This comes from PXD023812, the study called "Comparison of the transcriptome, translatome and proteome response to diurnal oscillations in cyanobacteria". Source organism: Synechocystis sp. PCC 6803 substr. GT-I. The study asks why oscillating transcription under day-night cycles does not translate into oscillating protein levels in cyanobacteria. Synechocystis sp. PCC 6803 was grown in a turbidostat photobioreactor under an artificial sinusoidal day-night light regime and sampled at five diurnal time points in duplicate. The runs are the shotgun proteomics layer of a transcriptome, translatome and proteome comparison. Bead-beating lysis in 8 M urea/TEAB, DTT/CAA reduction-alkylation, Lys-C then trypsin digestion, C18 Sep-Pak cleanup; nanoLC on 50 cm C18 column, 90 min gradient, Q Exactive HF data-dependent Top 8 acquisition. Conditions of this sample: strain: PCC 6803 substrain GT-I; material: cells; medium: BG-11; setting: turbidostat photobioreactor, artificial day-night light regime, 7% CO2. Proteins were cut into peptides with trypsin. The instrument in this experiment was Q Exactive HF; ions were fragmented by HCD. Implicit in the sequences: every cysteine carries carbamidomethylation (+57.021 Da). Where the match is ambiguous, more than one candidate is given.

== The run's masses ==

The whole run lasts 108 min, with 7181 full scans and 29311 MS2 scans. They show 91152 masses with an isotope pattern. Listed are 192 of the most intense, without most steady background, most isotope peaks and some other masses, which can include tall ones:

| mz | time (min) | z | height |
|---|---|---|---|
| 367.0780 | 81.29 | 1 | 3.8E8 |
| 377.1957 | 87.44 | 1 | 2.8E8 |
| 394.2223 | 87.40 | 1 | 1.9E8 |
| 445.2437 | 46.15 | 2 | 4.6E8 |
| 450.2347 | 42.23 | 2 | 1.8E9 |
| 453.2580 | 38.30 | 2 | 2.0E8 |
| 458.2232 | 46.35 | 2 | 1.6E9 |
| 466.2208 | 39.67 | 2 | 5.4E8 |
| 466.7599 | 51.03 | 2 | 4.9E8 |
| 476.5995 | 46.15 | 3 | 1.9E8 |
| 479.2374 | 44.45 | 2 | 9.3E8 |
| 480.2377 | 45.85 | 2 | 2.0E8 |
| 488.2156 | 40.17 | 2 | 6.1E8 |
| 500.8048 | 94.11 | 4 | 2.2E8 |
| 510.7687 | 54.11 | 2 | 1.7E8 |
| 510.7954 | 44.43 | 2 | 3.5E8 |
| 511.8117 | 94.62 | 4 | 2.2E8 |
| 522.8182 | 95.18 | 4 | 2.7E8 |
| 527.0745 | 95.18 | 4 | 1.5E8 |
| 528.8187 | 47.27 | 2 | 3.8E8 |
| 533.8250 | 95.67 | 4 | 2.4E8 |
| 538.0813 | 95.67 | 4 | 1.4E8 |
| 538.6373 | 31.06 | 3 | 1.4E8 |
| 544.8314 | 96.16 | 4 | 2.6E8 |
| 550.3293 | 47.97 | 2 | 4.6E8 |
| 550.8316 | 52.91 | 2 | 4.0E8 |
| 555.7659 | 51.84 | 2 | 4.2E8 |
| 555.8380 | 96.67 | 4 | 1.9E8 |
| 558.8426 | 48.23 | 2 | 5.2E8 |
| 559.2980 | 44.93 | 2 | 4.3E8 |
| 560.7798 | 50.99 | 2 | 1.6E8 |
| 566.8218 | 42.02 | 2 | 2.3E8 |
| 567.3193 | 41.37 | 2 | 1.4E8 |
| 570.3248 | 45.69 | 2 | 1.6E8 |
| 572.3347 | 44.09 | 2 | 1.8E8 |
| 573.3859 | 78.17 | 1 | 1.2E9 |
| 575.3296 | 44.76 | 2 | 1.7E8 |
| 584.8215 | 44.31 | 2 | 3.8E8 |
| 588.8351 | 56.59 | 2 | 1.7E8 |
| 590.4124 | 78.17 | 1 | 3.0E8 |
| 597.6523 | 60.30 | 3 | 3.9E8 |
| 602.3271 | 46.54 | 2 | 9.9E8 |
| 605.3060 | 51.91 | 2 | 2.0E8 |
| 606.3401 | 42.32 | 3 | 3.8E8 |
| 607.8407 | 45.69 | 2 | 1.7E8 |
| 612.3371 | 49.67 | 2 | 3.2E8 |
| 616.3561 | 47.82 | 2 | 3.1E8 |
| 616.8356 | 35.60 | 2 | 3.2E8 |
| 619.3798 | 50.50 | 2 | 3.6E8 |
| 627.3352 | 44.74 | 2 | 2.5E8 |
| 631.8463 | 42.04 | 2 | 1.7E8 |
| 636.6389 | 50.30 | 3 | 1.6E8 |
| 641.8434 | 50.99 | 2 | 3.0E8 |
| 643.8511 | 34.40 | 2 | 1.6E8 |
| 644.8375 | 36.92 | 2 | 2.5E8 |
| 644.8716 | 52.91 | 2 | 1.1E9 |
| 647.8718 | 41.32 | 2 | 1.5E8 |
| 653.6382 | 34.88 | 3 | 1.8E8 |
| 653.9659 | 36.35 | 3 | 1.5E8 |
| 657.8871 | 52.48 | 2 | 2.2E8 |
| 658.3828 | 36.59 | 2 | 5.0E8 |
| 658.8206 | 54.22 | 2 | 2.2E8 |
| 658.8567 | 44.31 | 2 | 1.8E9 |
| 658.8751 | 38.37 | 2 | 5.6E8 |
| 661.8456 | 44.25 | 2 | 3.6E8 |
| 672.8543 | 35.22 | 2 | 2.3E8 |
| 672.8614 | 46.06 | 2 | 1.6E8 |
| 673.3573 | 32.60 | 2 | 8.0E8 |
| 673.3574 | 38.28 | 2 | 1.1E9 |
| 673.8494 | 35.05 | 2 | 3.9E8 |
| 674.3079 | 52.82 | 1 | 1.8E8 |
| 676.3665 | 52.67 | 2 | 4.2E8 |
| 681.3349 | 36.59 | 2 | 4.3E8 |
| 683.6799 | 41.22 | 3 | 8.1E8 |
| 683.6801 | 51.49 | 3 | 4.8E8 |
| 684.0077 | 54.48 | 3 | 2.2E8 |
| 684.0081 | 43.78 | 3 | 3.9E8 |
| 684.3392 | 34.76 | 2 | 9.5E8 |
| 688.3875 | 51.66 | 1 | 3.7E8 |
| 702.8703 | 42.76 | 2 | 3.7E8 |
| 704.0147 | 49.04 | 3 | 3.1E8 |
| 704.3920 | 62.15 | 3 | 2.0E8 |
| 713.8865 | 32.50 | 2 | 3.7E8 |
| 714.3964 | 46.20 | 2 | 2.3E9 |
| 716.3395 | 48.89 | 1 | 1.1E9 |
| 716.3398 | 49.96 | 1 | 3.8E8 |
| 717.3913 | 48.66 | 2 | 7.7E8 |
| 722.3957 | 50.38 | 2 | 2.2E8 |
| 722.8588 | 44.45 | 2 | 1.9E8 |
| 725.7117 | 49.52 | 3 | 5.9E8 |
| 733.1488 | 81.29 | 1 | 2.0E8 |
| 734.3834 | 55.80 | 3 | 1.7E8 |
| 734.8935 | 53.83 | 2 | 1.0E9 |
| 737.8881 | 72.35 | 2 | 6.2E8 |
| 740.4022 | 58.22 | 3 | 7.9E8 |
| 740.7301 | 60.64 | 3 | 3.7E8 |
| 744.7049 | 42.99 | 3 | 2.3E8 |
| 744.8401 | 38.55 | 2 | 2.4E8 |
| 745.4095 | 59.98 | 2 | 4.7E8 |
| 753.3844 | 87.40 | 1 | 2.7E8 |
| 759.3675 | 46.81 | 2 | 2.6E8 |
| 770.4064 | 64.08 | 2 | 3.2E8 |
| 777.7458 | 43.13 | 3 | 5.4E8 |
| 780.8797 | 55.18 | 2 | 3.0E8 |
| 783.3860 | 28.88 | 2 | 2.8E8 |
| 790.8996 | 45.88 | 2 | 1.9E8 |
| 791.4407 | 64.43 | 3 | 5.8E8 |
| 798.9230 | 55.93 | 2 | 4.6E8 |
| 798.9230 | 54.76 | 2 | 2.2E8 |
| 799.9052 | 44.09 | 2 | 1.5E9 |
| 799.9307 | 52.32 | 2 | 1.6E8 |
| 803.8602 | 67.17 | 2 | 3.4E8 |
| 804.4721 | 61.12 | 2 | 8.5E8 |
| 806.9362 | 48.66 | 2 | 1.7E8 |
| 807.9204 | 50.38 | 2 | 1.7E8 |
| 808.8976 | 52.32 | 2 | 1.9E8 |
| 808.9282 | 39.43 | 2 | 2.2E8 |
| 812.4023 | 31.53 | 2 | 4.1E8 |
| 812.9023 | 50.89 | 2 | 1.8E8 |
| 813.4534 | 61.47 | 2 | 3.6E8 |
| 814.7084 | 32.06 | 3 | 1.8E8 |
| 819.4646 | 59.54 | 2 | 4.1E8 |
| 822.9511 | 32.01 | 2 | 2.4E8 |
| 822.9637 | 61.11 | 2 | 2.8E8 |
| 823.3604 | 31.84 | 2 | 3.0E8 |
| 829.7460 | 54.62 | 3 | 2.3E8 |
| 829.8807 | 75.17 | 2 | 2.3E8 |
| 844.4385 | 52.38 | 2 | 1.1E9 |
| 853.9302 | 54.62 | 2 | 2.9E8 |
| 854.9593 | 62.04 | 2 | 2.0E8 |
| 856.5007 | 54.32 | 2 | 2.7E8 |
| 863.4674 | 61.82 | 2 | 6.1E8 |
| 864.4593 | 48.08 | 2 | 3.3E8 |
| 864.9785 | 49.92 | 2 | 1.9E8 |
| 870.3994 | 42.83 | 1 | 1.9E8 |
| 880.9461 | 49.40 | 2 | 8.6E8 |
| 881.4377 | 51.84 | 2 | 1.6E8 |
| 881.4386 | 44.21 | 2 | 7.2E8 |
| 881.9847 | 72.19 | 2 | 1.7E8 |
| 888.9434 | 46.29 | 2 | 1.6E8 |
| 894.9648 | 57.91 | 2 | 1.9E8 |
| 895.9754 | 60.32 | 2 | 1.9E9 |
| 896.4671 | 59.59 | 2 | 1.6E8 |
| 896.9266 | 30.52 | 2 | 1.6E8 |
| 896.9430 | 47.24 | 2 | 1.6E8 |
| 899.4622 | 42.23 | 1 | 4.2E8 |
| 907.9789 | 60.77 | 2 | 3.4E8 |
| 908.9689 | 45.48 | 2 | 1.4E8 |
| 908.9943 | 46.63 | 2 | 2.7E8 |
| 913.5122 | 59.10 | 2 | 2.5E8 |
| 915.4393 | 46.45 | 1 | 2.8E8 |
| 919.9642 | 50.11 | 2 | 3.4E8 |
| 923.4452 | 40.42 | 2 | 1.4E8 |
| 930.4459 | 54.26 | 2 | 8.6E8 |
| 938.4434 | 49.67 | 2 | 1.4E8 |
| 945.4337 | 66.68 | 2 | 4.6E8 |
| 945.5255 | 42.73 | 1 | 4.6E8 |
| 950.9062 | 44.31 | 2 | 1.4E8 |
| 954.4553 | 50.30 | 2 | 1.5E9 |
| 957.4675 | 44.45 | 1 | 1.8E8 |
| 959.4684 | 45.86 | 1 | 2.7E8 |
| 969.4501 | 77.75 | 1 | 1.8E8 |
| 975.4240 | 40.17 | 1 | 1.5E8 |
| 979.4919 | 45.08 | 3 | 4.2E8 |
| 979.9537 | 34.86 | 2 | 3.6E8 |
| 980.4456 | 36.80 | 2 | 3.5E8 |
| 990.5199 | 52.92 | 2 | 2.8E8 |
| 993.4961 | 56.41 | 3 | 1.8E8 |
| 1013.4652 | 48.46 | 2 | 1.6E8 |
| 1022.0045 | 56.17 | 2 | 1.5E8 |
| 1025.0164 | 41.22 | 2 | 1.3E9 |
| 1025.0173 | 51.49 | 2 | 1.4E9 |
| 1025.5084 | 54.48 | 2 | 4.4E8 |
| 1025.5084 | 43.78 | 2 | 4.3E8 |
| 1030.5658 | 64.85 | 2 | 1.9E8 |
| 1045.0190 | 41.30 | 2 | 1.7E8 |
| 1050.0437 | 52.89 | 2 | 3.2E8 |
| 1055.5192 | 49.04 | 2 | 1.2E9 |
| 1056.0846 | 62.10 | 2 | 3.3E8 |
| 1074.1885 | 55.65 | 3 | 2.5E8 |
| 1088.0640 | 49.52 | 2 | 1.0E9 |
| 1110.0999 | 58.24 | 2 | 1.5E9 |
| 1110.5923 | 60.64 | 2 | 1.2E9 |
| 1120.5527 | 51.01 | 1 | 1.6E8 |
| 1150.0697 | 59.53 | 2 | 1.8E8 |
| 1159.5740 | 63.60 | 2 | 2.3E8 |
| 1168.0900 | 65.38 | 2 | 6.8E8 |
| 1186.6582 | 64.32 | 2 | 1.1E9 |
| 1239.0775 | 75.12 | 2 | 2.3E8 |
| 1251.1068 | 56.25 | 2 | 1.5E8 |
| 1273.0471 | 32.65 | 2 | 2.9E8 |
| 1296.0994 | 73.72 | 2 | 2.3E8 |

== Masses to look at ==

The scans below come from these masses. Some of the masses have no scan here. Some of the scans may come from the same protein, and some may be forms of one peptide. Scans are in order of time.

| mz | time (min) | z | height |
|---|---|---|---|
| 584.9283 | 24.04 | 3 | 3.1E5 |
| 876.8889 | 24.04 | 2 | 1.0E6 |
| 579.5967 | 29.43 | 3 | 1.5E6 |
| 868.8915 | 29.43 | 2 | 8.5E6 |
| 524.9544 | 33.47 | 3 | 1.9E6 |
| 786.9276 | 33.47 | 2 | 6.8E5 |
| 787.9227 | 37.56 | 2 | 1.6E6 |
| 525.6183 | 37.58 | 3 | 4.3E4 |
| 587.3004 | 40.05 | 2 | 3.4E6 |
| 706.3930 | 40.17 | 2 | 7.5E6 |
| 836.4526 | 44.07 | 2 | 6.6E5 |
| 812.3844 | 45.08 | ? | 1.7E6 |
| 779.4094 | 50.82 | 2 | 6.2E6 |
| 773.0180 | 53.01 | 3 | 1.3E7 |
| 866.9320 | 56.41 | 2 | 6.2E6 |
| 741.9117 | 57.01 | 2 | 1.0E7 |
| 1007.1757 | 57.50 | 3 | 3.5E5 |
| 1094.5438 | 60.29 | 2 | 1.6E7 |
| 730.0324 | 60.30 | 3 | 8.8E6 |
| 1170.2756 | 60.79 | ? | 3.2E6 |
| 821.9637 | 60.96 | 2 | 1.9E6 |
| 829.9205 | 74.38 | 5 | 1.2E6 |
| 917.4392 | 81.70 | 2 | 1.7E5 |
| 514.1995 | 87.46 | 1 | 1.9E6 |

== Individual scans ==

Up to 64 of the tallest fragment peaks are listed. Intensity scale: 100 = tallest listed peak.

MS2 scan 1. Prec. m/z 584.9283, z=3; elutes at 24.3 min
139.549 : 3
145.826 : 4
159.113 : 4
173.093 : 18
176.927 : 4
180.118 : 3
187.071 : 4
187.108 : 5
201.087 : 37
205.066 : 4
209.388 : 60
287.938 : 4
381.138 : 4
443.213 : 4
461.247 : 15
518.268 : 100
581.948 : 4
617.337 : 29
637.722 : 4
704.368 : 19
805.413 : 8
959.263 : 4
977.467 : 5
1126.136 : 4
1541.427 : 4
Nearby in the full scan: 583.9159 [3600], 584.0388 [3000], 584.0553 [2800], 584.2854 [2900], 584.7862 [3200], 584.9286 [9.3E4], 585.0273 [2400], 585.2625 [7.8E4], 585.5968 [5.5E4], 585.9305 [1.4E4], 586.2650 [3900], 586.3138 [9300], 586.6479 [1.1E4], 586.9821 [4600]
Explained peaks:
461.247	y4
518.268	y5
617.337	y6
704.368	y7
805.413	y8
977.467	y10
201.087	b2
443.213	b4
173.093	a2
159.113	SV-CO internal
187.071	EG internal
187.108	SV internal
205.066	M[Oxidation]G internal
Proposed sequence: AEIEGEM[Oxidation]GDTSVGSQAR
Confidence: near certain

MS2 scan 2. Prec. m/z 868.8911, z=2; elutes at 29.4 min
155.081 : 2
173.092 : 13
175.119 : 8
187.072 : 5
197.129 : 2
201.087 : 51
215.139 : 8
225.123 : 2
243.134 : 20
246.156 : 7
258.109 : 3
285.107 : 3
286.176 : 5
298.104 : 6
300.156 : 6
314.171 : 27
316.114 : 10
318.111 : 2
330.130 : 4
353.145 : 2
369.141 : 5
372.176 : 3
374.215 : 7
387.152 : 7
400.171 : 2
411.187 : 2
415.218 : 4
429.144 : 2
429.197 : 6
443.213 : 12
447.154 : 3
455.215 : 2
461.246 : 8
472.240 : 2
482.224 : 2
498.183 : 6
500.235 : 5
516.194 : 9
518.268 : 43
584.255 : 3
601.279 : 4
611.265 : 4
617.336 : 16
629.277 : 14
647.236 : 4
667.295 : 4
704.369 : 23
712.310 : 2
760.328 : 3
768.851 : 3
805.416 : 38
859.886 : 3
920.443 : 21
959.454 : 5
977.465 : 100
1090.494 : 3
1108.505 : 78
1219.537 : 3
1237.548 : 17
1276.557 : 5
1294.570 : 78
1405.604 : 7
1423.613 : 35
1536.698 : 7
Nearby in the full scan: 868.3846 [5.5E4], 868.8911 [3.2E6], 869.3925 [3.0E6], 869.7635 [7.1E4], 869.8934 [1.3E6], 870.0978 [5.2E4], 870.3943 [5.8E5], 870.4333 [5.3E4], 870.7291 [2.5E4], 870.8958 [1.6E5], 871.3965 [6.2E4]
Compared with scan 1, the neutral mass is about 16.00 Da lighter. Shared peaks include scan 1's b2, b4, y4, y5, y6, y7, y8 and y10.
Explained peaks:
175.119	y1
246.156	y2
374.215	y3
461.246	y4
518.268	y5
617.336	y6
704.369	y7
805.416	y8
920.443	y9
977.465	y10
1108.505	y11
1237.548	y12
1294.570	y13
1423.613	y14
712.310	y14^2
1536.698	y15
768.851	y15^2
201.087	b2
314.171	b3
443.213	b4
500.235	b5
629.277	b6
959.454	y10-H2O
1090.494	y11-H2O
1405.604	y14-H2O
482.224	b5-H2O
611.265	b6-H2O
173.092	a2
286.176	a3
415.218	a4
472.240	a5
601.279	a6
859.886	precursor-H2O^2
187.072	EG internal
215.139	EI-CO internal
225.123	EI-H2O internal
243.134	EI internal
298.104	EGE-H2O internal
300.156	IEG internal
316.114	EGE internal
318.111	GEM internal
372.176	EIE internal
429.197	EIEG internal
447.154	EGEM internal
Proposed sequence: AEIEGEMGDTSVGSQAR
Confidence: near certain

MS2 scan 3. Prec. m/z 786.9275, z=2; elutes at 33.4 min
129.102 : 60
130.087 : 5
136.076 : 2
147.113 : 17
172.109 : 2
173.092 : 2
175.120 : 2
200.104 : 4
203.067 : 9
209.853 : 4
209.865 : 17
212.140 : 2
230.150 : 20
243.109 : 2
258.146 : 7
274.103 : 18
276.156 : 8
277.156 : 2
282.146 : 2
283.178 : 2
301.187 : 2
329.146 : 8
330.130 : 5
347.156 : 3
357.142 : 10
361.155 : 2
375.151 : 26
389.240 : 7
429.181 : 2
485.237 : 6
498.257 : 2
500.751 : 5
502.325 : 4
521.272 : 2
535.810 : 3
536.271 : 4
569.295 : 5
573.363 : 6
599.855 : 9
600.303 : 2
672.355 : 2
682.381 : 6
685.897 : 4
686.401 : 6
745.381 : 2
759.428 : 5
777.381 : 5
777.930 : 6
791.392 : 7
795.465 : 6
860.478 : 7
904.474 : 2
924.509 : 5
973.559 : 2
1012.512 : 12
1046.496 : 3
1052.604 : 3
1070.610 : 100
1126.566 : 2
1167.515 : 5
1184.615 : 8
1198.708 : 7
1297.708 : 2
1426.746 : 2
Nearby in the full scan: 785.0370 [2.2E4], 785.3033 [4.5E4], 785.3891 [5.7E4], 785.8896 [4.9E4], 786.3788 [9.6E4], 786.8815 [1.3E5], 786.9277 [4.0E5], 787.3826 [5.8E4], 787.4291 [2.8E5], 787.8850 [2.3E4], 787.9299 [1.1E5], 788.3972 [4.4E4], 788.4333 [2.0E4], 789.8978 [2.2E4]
Explained peaks:
147.113	y1
276.156	y2
389.240	y3
502.325	y4
573.363	y5
759.428	y7
860.478	y8
973.559	y9
1070.610	y10
535.810	y10^2
1198.708	y11
599.855	y11^2
685.897	y13^2
203.067	b2
274.103	b3
375.151	b4
600.303	b6
500.751	b10^2
536.271	b11^2
1184.615	b12
1297.708	b13
1426.746	b14
129.102	y1-H2O
130.087	y1-NH3
258.146	y2-H2O
1052.604	y10-H2O
357.142	b4-H2O
485.237	b5-H2O
347.156	a4
777.930	precursor-H2O^2
173.092	AT internal
212.140	TK-H2O internal
230.150	TK internal
283.178	ATK-H2O internal
301.187	ATK internal
498.257	PLTGE internal
569.295	PLTGEA internal
686.401	y13^2+i
Proposed sequence: SN[Deamidated]ATKPLTGEALLEK
Confidence: near certain

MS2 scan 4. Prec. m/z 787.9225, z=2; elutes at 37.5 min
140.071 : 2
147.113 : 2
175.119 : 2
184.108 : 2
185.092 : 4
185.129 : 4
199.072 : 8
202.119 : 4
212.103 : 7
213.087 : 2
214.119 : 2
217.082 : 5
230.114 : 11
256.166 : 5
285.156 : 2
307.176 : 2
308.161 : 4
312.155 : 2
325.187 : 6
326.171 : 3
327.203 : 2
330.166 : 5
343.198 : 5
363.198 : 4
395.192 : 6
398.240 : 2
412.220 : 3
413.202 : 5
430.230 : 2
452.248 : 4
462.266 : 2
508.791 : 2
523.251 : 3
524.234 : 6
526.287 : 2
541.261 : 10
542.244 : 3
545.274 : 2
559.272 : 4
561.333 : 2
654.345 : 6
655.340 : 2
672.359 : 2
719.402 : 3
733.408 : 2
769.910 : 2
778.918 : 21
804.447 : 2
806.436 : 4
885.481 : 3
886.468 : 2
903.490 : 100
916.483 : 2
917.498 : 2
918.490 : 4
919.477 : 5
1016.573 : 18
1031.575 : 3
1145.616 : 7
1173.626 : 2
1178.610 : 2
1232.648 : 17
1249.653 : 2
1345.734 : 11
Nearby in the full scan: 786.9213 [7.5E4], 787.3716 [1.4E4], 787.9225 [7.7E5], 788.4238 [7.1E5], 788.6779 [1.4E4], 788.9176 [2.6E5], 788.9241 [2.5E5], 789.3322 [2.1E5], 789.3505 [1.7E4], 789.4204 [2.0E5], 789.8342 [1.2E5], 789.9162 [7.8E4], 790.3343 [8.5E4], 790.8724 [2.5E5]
Explained peaks:
175.119	y1
363.198	y3
462.266	y4
561.333	y5
719.402	y7
806.436	y8
903.490	y9
452.248	y9^2
1016.573	y10
508.791	y10^2
1145.616	y11
1232.648	y12
1345.734	y13
230.114	b2
343.198	b3
430.230	b4
559.272	b5
672.359	b6
885.481	y9-H2O
886.468	y9-NH3
212.103	b2-H2O
213.087	b2-NH3
325.187	b3-H2O
326.171	b3-NH3
412.220	b4-H2O
413.202	b4-NH3
541.261	b5-H2O
542.244	b5-NH3
654.345	b6-H2O
202.119	a2
778.918	precursor-H2O^2
185.092	PS internal
199.072	SE-H2O internal
217.082	SE internal
312.155	LSE-H2O internal
330.166	LSE internal
Proposed sequence: QTLSELPSGTVVTSR
Confidence: near certain

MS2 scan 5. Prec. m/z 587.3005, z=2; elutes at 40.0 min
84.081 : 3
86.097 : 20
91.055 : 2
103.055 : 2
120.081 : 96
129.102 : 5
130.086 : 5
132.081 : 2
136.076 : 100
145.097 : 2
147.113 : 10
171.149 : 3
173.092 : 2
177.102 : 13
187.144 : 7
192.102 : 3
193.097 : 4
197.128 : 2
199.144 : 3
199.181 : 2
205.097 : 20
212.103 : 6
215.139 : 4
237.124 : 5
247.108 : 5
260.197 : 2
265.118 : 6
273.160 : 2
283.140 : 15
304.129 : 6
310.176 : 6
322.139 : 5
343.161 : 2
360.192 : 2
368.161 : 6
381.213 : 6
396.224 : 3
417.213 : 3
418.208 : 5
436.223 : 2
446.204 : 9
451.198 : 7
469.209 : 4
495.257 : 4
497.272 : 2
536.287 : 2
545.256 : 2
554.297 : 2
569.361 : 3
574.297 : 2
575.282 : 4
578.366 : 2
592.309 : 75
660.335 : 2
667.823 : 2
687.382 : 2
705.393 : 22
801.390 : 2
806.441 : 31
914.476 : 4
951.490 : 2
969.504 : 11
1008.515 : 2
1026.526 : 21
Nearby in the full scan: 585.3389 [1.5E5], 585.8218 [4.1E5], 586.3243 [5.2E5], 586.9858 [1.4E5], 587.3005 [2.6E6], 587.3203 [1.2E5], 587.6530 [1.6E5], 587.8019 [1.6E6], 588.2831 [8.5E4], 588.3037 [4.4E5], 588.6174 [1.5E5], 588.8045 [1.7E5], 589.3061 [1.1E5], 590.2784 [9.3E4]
Explained peaks:
147.113	y1
310.176	y2
381.213	y3
495.257	y4
592.309	y5
705.393	y6
806.441	y7
969.504	y8
1026.526	y9
205.097	b2
368.161	b3
469.209	b4
129.102	y1-H2O
130.086	y1-NH3
575.282	y5-NH3
951.490	y8-H2O
1008.515	y9-H2O
451.198	b4-H2O
177.102	a2
187.144	TL-CO internal
197.128	TL-H2O internal
212.103	PN internal
215.139	TL internal
237.124	YT-CO internal
247.108	YT-H2O internal
265.118	YT internal
283.140	PNA internal
304.129	GYT-H2O internal
322.139	GYT internal
396.224	LPNA internal
446.204	PNAY internal
84.081	immonium K-NH3
86.097	immonium L/I
120.081	immonium F
136.076	immonium Y
Proposed sequence: FGYTLPNAYK
Confidence: near certain

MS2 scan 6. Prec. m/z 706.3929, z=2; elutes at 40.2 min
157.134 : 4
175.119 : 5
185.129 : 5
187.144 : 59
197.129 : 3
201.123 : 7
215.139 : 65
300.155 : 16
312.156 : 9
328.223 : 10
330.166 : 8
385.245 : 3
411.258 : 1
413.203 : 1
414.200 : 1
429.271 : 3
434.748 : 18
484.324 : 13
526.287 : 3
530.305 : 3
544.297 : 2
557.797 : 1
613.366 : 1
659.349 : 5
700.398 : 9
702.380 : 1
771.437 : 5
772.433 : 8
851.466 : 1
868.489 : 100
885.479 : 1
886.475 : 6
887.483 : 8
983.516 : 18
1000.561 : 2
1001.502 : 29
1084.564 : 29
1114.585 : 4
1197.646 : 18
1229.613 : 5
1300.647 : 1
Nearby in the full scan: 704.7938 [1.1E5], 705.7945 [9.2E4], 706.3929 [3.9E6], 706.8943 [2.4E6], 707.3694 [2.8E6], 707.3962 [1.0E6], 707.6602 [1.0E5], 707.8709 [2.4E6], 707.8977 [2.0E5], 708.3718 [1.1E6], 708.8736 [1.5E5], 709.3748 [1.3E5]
Explained peaks:
175.119	y1
484.324	y4
613.366	y5
700.398	y6
771.437	y7
868.489	y8
434.748	y8^2
983.516	y9
1084.564	y10
1197.646	y11
215.139	b2
328.223	b3
429.271	b4
544.297	b5
851.466	y8-NH3
197.129	b2-H2O
411.258	b4-H2O
526.287	b5-H2O
187.144	a2
312.156	ITD-H2O internal
330.166	ITD internal
Proposed sequence: TIITDPASEPIVR
Confidence: near certain

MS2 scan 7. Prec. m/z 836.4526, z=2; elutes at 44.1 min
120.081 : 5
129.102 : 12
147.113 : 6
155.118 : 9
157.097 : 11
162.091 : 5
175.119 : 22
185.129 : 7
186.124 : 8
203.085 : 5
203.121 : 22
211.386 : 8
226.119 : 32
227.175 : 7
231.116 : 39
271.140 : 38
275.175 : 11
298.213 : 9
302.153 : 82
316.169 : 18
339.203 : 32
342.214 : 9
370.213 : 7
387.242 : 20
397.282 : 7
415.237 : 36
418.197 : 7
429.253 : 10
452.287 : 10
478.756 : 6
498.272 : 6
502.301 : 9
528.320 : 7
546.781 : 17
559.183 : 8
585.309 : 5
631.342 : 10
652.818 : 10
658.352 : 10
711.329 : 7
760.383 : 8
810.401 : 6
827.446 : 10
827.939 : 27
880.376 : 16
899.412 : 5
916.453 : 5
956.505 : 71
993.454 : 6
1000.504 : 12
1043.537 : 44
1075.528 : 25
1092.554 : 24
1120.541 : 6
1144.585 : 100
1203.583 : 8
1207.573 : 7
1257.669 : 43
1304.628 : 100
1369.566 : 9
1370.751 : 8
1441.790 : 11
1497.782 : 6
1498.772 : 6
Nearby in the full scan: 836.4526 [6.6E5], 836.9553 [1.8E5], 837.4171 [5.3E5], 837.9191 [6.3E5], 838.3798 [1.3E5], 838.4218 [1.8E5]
Explained peaks:
147.113	y1
502.301	y4
631.342	y5
760.383	y6
956.505	y8
478.756	y8^2
1043.537	y9
1144.585	y10
1257.669	y11
1370.751	y12
1441.790	y13
231.116	b2
302.153	b3
415.237	b4
528.320	b5
129.102	y1-H2O
203.121	a2
387.242	a4
827.446	precursor-H2O^2
827.939	precursor-NH3^2
185.129	AL internal
203.085	MA internal
227.175	LI internal
298.213	ALI internal
316.169	MAL internal
429.253	MALI internal
711.329	PVEEQQ internal
Proposed sequence: VMALITSPVEEQQVK
Confidence: near certain
Further peaks fit a co-eluting peptide: GVNVPSGFATTAYAYR, 2+, precursor 837.42. Ions: b2 157.097, y1 175.119, b3 271.140, y8 916.453, y10 1120.541, y11 1207.573, y12 1304.628

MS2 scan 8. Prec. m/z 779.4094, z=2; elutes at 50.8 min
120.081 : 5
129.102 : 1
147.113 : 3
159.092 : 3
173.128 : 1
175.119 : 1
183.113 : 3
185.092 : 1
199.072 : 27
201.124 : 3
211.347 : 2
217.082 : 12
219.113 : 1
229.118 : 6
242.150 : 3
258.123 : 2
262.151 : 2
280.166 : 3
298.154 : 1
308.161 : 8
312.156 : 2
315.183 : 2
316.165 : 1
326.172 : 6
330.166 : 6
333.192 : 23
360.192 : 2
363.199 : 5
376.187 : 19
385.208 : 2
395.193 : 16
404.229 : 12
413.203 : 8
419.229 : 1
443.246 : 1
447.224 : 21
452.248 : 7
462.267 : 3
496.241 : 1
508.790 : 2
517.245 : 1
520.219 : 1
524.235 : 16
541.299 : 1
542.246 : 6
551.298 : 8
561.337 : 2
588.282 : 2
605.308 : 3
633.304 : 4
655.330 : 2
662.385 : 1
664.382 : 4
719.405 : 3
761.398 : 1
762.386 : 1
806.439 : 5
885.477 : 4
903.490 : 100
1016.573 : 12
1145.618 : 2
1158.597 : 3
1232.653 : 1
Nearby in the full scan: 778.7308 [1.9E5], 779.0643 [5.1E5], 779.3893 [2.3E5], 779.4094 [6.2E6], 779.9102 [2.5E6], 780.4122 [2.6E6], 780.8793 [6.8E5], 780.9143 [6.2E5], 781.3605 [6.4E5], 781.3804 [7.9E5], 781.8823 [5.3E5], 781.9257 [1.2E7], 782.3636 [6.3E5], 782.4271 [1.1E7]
Against scan 4, the neutral mass is about 17.03 Da lighter. The peaks in common include scan 4's y7, y8, y9, y9^2, y10, y10^2, y11 and y12. Shifted by that mass: scan 4's b3 to 326.172, b4 to 413.203, b5 to 542.246, b6 to 655.330.
Explained peaks:
175.119	y1
262.151	y2
363.199	y3
462.267	y4
561.337	y5
662.385	y6
719.405	y7
806.439	y8
903.490	y9
452.248	y9^2
1016.573	y10
508.790	y10^2
1145.618	y11
1232.653	y12
326.172	b3
413.203	b4
542.246	b5
655.330	b6
885.477	y9-H2O
443.246	y9-H2O^2
308.161	b3-H2O
395.193	b4-H2O
524.235	b5-H2O
185.092	a2
385.208	a4
173.128	LS-CO internal
183.113	LS-H2O internal
199.072	SE-H2O internal
201.124	LS internal
217.082	SE internal
312.156	LSE-H2O internal
330.166	LSE internal
541.299	PSGTVV internal
Proposed sequence: [Gln->pyro-Glu]-QTLSELPSGTVVTSR
Confidence: near certain

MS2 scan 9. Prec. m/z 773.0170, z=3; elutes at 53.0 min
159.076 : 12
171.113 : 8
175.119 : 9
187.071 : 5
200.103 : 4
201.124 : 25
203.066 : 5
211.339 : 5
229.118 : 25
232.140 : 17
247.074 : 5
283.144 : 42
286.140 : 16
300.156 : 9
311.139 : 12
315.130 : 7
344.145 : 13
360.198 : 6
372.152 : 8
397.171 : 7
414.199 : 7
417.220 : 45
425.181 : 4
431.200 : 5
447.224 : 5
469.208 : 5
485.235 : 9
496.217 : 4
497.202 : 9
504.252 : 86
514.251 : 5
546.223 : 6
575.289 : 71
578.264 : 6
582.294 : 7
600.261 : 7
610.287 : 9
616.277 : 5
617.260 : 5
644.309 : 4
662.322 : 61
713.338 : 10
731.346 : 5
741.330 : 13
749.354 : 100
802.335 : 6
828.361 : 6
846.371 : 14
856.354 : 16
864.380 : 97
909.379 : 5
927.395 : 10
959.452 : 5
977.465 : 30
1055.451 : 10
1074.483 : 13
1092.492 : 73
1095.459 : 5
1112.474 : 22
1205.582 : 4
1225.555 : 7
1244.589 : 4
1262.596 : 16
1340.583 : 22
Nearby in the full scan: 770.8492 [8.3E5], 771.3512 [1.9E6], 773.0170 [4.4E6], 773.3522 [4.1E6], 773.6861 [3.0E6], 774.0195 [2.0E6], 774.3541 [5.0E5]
Explained peaks:
175.119	y1
232.140	y2
360.198	y3
417.220	y4
504.252	y5
575.289	y6
662.322	y7
749.354	y8
864.380	y9
977.465	y10
1092.492	y11
1205.582	y12
1262.596	y13
731.346	y15^2
311.139	b2
497.202	b4
610.287	b5
741.330	b6
856.354	b7
927.395	b8
1055.451	b9
1112.474	b10
1225.555	b11
1340.583	b12
644.309	y7-H2O
846.371	y9-H2O
959.452	y10-H2O
1074.483	y11-H2O
1244.589	y13-H2O
909.379	b8-H2O
283.144	a2
469.208	a4
582.294	a5
828.361	a7
159.076	SA internal
171.113	GI internal
187.071	N[Deamidated]A internal
200.103	AQ internal
201.124	ID-CO internal
203.066	DS internal
229.118	ID internal
247.074	MD internal
286.140	GID internal
300.156	N[Deamidated]AL internal
315.130	DAQ internal
344.145	DLD internal
372.152	DAQG internal
414.199	QGID internal
Proposed sequence: FYN[Deamidated]ALMDAQGIDLDSSASGQGR
Confidence: likely

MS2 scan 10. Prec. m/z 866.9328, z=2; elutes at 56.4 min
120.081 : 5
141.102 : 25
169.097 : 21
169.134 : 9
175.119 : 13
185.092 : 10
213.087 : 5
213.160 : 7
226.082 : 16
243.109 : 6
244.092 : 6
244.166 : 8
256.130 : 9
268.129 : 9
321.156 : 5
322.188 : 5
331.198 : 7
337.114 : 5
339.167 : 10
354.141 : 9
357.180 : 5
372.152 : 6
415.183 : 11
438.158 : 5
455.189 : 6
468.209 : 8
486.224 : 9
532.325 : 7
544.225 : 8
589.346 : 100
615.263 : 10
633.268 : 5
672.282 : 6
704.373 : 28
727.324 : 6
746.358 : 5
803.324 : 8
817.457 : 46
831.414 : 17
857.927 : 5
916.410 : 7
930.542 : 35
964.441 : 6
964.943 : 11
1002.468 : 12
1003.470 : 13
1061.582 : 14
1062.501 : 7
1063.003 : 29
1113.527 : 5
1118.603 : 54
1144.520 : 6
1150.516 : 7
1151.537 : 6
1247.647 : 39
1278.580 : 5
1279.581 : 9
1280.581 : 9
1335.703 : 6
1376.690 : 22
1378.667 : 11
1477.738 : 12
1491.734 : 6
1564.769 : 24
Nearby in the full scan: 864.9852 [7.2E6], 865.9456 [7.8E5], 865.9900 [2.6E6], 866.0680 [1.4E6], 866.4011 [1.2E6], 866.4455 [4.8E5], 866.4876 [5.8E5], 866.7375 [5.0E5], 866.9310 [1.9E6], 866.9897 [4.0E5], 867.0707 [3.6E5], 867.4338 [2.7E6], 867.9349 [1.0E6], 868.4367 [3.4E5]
Explained peaks:
175.119	y1
322.188	y2
532.325	y4
589.346	y5
704.373	y6
817.457	y7
930.542	y8
1061.582	y9
1118.603	y10
1247.647	y11
1376.690	y12
1477.738	y13
1564.769	y14
831.414	y15^2
169.097	b2
256.130	b3
357.180	b4
486.224	b5
615.263	b6
672.282	b7
803.324	b8
916.410	b9
1144.520	b11
339.167	b4-H2O
468.209	b5-H2O
1280.581	b13-H2O
141.102	a2
857.927	precursor-H2O^2
185.092	PS internal
415.183	PSTE internal
544.225	PSTEE internal
120.081	immonium F
Proposed sequence: APSTEEGMILDGPLFR
Confidence: near certain

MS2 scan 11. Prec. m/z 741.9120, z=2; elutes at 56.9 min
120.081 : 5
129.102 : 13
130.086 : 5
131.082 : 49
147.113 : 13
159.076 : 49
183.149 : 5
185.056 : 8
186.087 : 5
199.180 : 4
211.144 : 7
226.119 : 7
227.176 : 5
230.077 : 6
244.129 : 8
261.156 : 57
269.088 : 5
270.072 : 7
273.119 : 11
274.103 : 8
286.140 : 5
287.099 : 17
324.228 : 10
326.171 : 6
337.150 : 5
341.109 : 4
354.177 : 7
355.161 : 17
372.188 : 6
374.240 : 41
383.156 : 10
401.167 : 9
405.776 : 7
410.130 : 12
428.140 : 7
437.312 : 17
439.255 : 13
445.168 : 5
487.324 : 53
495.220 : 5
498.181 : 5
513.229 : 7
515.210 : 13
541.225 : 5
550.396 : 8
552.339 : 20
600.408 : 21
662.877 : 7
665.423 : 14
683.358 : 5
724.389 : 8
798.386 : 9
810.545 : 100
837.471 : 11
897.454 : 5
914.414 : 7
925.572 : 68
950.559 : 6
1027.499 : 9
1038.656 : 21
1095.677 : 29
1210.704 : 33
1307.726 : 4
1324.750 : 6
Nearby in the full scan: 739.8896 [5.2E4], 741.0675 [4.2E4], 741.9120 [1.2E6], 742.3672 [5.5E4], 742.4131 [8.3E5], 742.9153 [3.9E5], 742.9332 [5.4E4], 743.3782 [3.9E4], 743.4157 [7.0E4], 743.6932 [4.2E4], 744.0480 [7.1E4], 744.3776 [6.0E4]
Explained peaks:
147.113	y1
261.156	y2
374.240	y3
487.324	y4
600.408	y5
810.545	y7
405.776	y7^2
925.572	y8
1038.656	y9
1095.677	y10
1210.704	y11
1324.750	y12
662.877	y12^2
159.076	b2
273.119	b3
445.168	b5
129.102	y1-H2O
130.086	y1-NH3
244.129	y2-NH3
1307.726	y12-NH3
428.140	b5-NH3
541.225	b6-NH3
131.082	a2
183.149	PL-CO internal
186.087	AN internal
199.180	LL-CO internal
211.144	PL internal
227.176	LL internal
230.077	NN[Deamidated] internal
286.140	N[Deamidated]GI internal
287.099	NN[Deamidated]G internal
324.228	PLL internal
326.171	IDP internal
401.167	N[Deamidated]GID internal
437.312	PLLL internal
439.255	IDPL internal
550.396	PLLLI internal
Proposed sequence: SANN[Deamidated]GIDPLLLINK
Confidence: near certain

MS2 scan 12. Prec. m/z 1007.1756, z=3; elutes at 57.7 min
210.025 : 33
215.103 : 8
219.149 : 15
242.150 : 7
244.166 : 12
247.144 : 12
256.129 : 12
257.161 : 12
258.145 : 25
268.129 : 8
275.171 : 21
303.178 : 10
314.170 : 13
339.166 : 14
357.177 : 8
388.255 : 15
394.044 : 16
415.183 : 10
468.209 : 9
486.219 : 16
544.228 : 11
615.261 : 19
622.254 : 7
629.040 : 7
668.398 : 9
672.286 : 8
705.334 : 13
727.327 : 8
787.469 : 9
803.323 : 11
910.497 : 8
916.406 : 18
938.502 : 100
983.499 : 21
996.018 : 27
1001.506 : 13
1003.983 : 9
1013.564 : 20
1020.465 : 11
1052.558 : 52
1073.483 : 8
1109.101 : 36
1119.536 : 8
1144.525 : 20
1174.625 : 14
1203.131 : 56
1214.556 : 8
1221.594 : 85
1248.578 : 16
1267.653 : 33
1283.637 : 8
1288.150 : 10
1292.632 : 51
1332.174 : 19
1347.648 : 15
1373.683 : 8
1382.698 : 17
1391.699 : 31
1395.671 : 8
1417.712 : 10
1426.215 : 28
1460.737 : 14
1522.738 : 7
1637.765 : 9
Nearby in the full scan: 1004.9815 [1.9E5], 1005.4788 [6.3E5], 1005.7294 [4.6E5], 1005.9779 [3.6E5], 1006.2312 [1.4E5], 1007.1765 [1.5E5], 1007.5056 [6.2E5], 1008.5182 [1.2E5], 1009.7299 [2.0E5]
Compared with scan 10, this peptide measures about 1286.65 Da heavier. Shared peaks include that scan's b3, b4, b5, b6, b7, b8, b9 and b11.
Explained peaks:
275.171	y2
388.255	y3
787.469	y7
1013.564	y9
938.502	y16^2
996.018	y17^2
1052.558	y18^2
1109.101	y19^2
1174.625	y20^2
1203.131	y21^2
1267.653	y22^2
1332.174	y23^2
1382.698	y24^2
1426.215	y25^2
983.499	y26^3
256.129	b3
357.177	b4
486.219	b5
615.261	b6
672.286	b7
803.323	b8
916.406	b9
1144.525	b11
1003.983	b18^2
257.161	y2-H2O
258.145	y2-NH3
1373.683	y24-H2O^2
1417.712	y25-NH3^2
339.166	b4-H2O
468.209	b5-H2O
1001.506	precursor-NH3^3
242.150	QL internal
415.183	PSTE internal
544.228	PSTEE internal
Proposed sequence: APSTEEGMILDGPLFREYPEASQLIQK
Confidence: near certain

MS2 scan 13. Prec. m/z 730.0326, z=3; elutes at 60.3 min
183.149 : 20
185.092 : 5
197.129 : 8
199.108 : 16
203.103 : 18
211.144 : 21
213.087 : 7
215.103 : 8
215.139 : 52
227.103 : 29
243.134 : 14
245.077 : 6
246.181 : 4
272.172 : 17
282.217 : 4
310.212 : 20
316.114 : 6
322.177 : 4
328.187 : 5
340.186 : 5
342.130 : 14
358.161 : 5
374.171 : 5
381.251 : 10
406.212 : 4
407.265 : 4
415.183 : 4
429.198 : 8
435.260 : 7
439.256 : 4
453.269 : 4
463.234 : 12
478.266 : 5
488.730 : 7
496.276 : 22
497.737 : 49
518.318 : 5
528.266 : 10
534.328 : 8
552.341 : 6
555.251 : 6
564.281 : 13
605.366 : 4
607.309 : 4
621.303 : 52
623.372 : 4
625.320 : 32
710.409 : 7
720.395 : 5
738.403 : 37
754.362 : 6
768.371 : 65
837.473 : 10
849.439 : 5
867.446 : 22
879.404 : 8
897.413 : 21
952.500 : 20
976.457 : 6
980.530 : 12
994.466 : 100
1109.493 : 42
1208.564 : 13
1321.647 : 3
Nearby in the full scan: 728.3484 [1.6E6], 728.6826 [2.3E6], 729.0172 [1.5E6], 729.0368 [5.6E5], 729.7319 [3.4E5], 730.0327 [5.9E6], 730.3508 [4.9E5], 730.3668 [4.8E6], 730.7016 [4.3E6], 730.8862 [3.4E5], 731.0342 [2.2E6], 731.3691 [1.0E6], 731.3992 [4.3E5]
Explained peaks:
246.181	y2
406.212	y3
463.234	y4
564.281	y5
621.303	y6
768.371	y7
897.413	y8
994.466	y9
497.737	y9^2
1109.493	y10
555.251	y10^2
1208.564	y11
1321.647	y12
243.134	b2
340.186	b3
453.269	b4
552.341	b5
623.372	b6
738.403	b7
867.446	b8
980.530	b9
879.404	y8-H2O
976.457	y9-H2O
488.730	y9-H2O^2
322.177	b3-H2O
435.260	b4-H2O
534.328	b5-H2O
605.366	b6-H2O
720.395	b7-H2O
849.439	b8-H2O
215.139	a2
710.409	a7
183.149	IP-CO internal
185.092	DP-CO internal
199.108	PE-CO internal
211.144	IP internal
213.087	DP internal
215.103	VD internal
227.103	PE internal
245.077	DE internal
310.212	PIV internal
316.114	ADE internal
328.187	LVD internal
342.130	DPE internal
358.161	DEL internal
374.171	PEF internal
381.251	PIVA internal
415.183	VADE internal
429.198	ADEL internal
496.276	PIVAD internal
625.320	PIVADE internal
Proposed sequence: EIPIVADELVDPEFGTGCVK
Confidence: near certain

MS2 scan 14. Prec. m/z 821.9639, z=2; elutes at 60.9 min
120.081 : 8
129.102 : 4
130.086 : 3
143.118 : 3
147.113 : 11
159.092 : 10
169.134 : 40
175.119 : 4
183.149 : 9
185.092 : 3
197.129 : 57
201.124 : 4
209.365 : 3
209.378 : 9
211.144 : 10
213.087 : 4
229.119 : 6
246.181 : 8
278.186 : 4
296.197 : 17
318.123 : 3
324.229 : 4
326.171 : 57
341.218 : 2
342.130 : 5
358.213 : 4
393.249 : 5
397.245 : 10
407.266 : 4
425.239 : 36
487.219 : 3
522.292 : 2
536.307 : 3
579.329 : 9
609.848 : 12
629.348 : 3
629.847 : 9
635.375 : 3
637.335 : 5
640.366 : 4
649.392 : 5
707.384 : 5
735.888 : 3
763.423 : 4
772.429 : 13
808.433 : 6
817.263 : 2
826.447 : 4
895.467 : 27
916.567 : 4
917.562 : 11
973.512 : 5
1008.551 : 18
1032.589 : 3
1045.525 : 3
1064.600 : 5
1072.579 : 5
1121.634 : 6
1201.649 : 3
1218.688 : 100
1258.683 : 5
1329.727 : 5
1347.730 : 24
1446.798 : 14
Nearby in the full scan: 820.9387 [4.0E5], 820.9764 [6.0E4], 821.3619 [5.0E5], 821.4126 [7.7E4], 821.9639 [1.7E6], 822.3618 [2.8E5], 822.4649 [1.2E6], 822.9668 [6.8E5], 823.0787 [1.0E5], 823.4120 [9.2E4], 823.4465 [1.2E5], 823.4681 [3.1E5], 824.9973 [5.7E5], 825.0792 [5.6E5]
Explained peaks:
147.113	y1
246.181	y2
393.249	y3
579.329	y4
707.384	y5
808.433	y6
895.467	y7
1008.551	y8
1121.634	y9
1218.688	y10
609.848	y10^2
1347.730	y11
1446.798	y12
772.429	y13^2
197.129	b2
296.197	b3
425.239	b4
522.292	b5
635.375	b6
1064.600	b10
129.102	y1-H2O
130.086	y1-NH3
1329.727	y11-H2O
763.423	y13-H2O^2
278.186	b3-H2O
169.134	a2
397.245	a4
183.149	PL-CO internal
201.124	LS internal
211.144	PL internal
229.119	VE internal
324.229	PLL internal
326.171	PVE internal
536.307	PVEPL internal
640.366	PLLSTQ internal
649.392	PVEPLL internal
120.081	immonium F
159.092	immonium W
Proposed sequence: VPVEPLLSTQWFVK
Confidence: near certain

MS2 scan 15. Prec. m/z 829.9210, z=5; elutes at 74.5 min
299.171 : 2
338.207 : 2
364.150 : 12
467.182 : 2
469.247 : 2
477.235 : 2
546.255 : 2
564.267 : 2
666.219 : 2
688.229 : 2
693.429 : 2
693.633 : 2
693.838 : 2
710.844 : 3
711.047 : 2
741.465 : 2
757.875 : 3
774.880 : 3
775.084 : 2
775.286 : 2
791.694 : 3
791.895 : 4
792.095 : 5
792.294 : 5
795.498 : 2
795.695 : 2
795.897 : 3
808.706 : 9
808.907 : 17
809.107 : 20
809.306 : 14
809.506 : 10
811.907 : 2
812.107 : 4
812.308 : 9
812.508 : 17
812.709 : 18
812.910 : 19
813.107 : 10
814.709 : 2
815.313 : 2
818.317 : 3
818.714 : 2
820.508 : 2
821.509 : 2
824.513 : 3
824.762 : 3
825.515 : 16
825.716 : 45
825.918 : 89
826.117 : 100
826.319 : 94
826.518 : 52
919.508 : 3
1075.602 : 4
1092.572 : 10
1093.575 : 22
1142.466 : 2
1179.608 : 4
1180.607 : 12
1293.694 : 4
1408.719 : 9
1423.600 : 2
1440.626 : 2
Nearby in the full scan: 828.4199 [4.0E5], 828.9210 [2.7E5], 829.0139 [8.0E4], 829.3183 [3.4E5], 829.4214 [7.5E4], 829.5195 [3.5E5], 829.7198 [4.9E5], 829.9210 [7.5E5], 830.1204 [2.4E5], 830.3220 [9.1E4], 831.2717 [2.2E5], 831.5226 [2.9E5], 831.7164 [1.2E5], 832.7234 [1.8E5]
Explained peaks: no ion series assigned
Proposed sequence: no confident match

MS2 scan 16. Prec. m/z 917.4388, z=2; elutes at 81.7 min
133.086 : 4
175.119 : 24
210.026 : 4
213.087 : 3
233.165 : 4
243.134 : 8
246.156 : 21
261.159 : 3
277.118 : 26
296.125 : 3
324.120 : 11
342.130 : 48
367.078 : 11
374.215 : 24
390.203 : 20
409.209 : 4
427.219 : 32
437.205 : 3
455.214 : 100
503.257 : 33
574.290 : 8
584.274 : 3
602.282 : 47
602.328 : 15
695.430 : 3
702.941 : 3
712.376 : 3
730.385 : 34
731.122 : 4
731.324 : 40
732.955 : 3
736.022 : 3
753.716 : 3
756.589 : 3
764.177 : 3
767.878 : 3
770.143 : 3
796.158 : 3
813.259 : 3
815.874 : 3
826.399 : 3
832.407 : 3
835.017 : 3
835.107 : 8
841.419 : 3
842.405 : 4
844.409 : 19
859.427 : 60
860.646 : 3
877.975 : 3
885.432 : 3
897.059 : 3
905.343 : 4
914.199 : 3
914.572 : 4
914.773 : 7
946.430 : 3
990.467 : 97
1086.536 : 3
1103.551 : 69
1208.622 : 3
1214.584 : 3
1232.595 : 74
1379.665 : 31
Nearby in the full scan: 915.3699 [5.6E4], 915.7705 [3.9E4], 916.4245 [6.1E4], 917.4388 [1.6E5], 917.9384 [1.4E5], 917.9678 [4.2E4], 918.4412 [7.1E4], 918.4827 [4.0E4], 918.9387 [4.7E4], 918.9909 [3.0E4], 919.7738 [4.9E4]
Explained peaks:
175.119	y1
246.156	y2
374.215	y3
503.257	y4
602.328	y5
730.385	y6
859.427	y7
990.467	y8
1103.551	y9
1232.595	y10
1379.665	y11
213.087	b2
342.130	b3
455.214	b4
602.282	b5
731.324	b6
844.409	b7
712.376	y6-H2O
841.419	y7-H2O
842.405	y7-NH3
1214.584	y10-H2O
324.120	b3-H2O
437.205	b4-H2O
584.274	b5-H2O
826.399	b7-H2O
427.219	a4
574.290	a5
233.165	LF-CO internal
243.134	EL internal
261.159	LF internal
277.118	FE internal
390.203	ELF internal
Proposed sequence: [Gln->pyro-Glu]-QTELFELMEQVEQAR
Confidence: near certain

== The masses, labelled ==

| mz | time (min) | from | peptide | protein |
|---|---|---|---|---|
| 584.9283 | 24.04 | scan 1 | AEIEGEM[Oxidation]GDTSVGSQAR | recA |
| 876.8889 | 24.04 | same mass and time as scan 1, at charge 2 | AEIEGEM[Oxidation]GDTSVGSQAR | recA |
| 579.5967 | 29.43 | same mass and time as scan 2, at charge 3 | AEIEGEMGDTSVGSQAR | recA |
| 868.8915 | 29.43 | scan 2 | AEIEGEMGDTSVGSQAR | recA |
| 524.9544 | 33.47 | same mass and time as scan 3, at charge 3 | SN[Deamidated]ATKPLTGEALLEK | Sll0822 protein (Q55432) |
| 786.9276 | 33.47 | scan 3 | SN[Deamidated]ATKPLTGEALLEK | Sll0822 protein (Q55432) |
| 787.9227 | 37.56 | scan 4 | QTLSELPSGTVVTSR | Sll1961 protein (P73804) |
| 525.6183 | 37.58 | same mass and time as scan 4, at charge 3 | QTLSELPSGTVVTSR | Sll1961 protein (P73804) |
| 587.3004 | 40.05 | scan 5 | FGYTLPNAYK | slr1949 |
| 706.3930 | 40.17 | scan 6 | TIITDPASEPIVR | Sll1961 protein (P73804) |
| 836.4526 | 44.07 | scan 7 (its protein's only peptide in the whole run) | VMALITSPVEEQQVK | Sll0702 protein (P72679) (rests on one peptide) |
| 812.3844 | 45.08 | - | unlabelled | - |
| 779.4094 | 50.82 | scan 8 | [Gln->pyro-Glu]-QTLSELPSGTVVTSR | Sll1961 protein (P73804) |
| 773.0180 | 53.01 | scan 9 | FYN[Deamidated]ALMDAQGIDLDSSASGQGR (uncertain) | Sll0822 protein (Q55432), if the peptide is right |
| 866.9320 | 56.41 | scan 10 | APSTEEGMILDGPLFR | Sll1961 protein (P73804) |
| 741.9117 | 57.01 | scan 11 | SANN[Deamidated]GIDPLLLINK | valS |
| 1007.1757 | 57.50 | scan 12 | APSTEEGMILDGPLFREYPEASQLIQK | Sll1961 protein (P73804) |
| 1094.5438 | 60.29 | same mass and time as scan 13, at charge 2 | EIPIVADELVDPEFGTGCVK | valS |
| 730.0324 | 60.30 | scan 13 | EIPIVADELVDPEFGTGCVK | valS |
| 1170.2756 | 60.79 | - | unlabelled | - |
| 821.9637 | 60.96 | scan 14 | VPVEPLLSTQWFVK | valS |
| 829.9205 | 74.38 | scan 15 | unlabelled | - |
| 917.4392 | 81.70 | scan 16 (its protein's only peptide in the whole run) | [Gln->pyro-Glu]-QTELFELMEQVEQAR | Sll0909 protein (P74322) (rests on one peptide) |
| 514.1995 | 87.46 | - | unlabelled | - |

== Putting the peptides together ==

- Scans 4, 6, 8, 10 and 12: 4 peptides of Sll1961 protein (sll1961, P73804). These scans cover residues 124-150, 220-234 and 322-334 of its 388 residues.
- Scans 11, 13 and 14: 3 peptides of Valine--tRNA ligase (valS, Q55522). These scans cover residues 255-274, 351-364 and 543-556 of its 910 residues.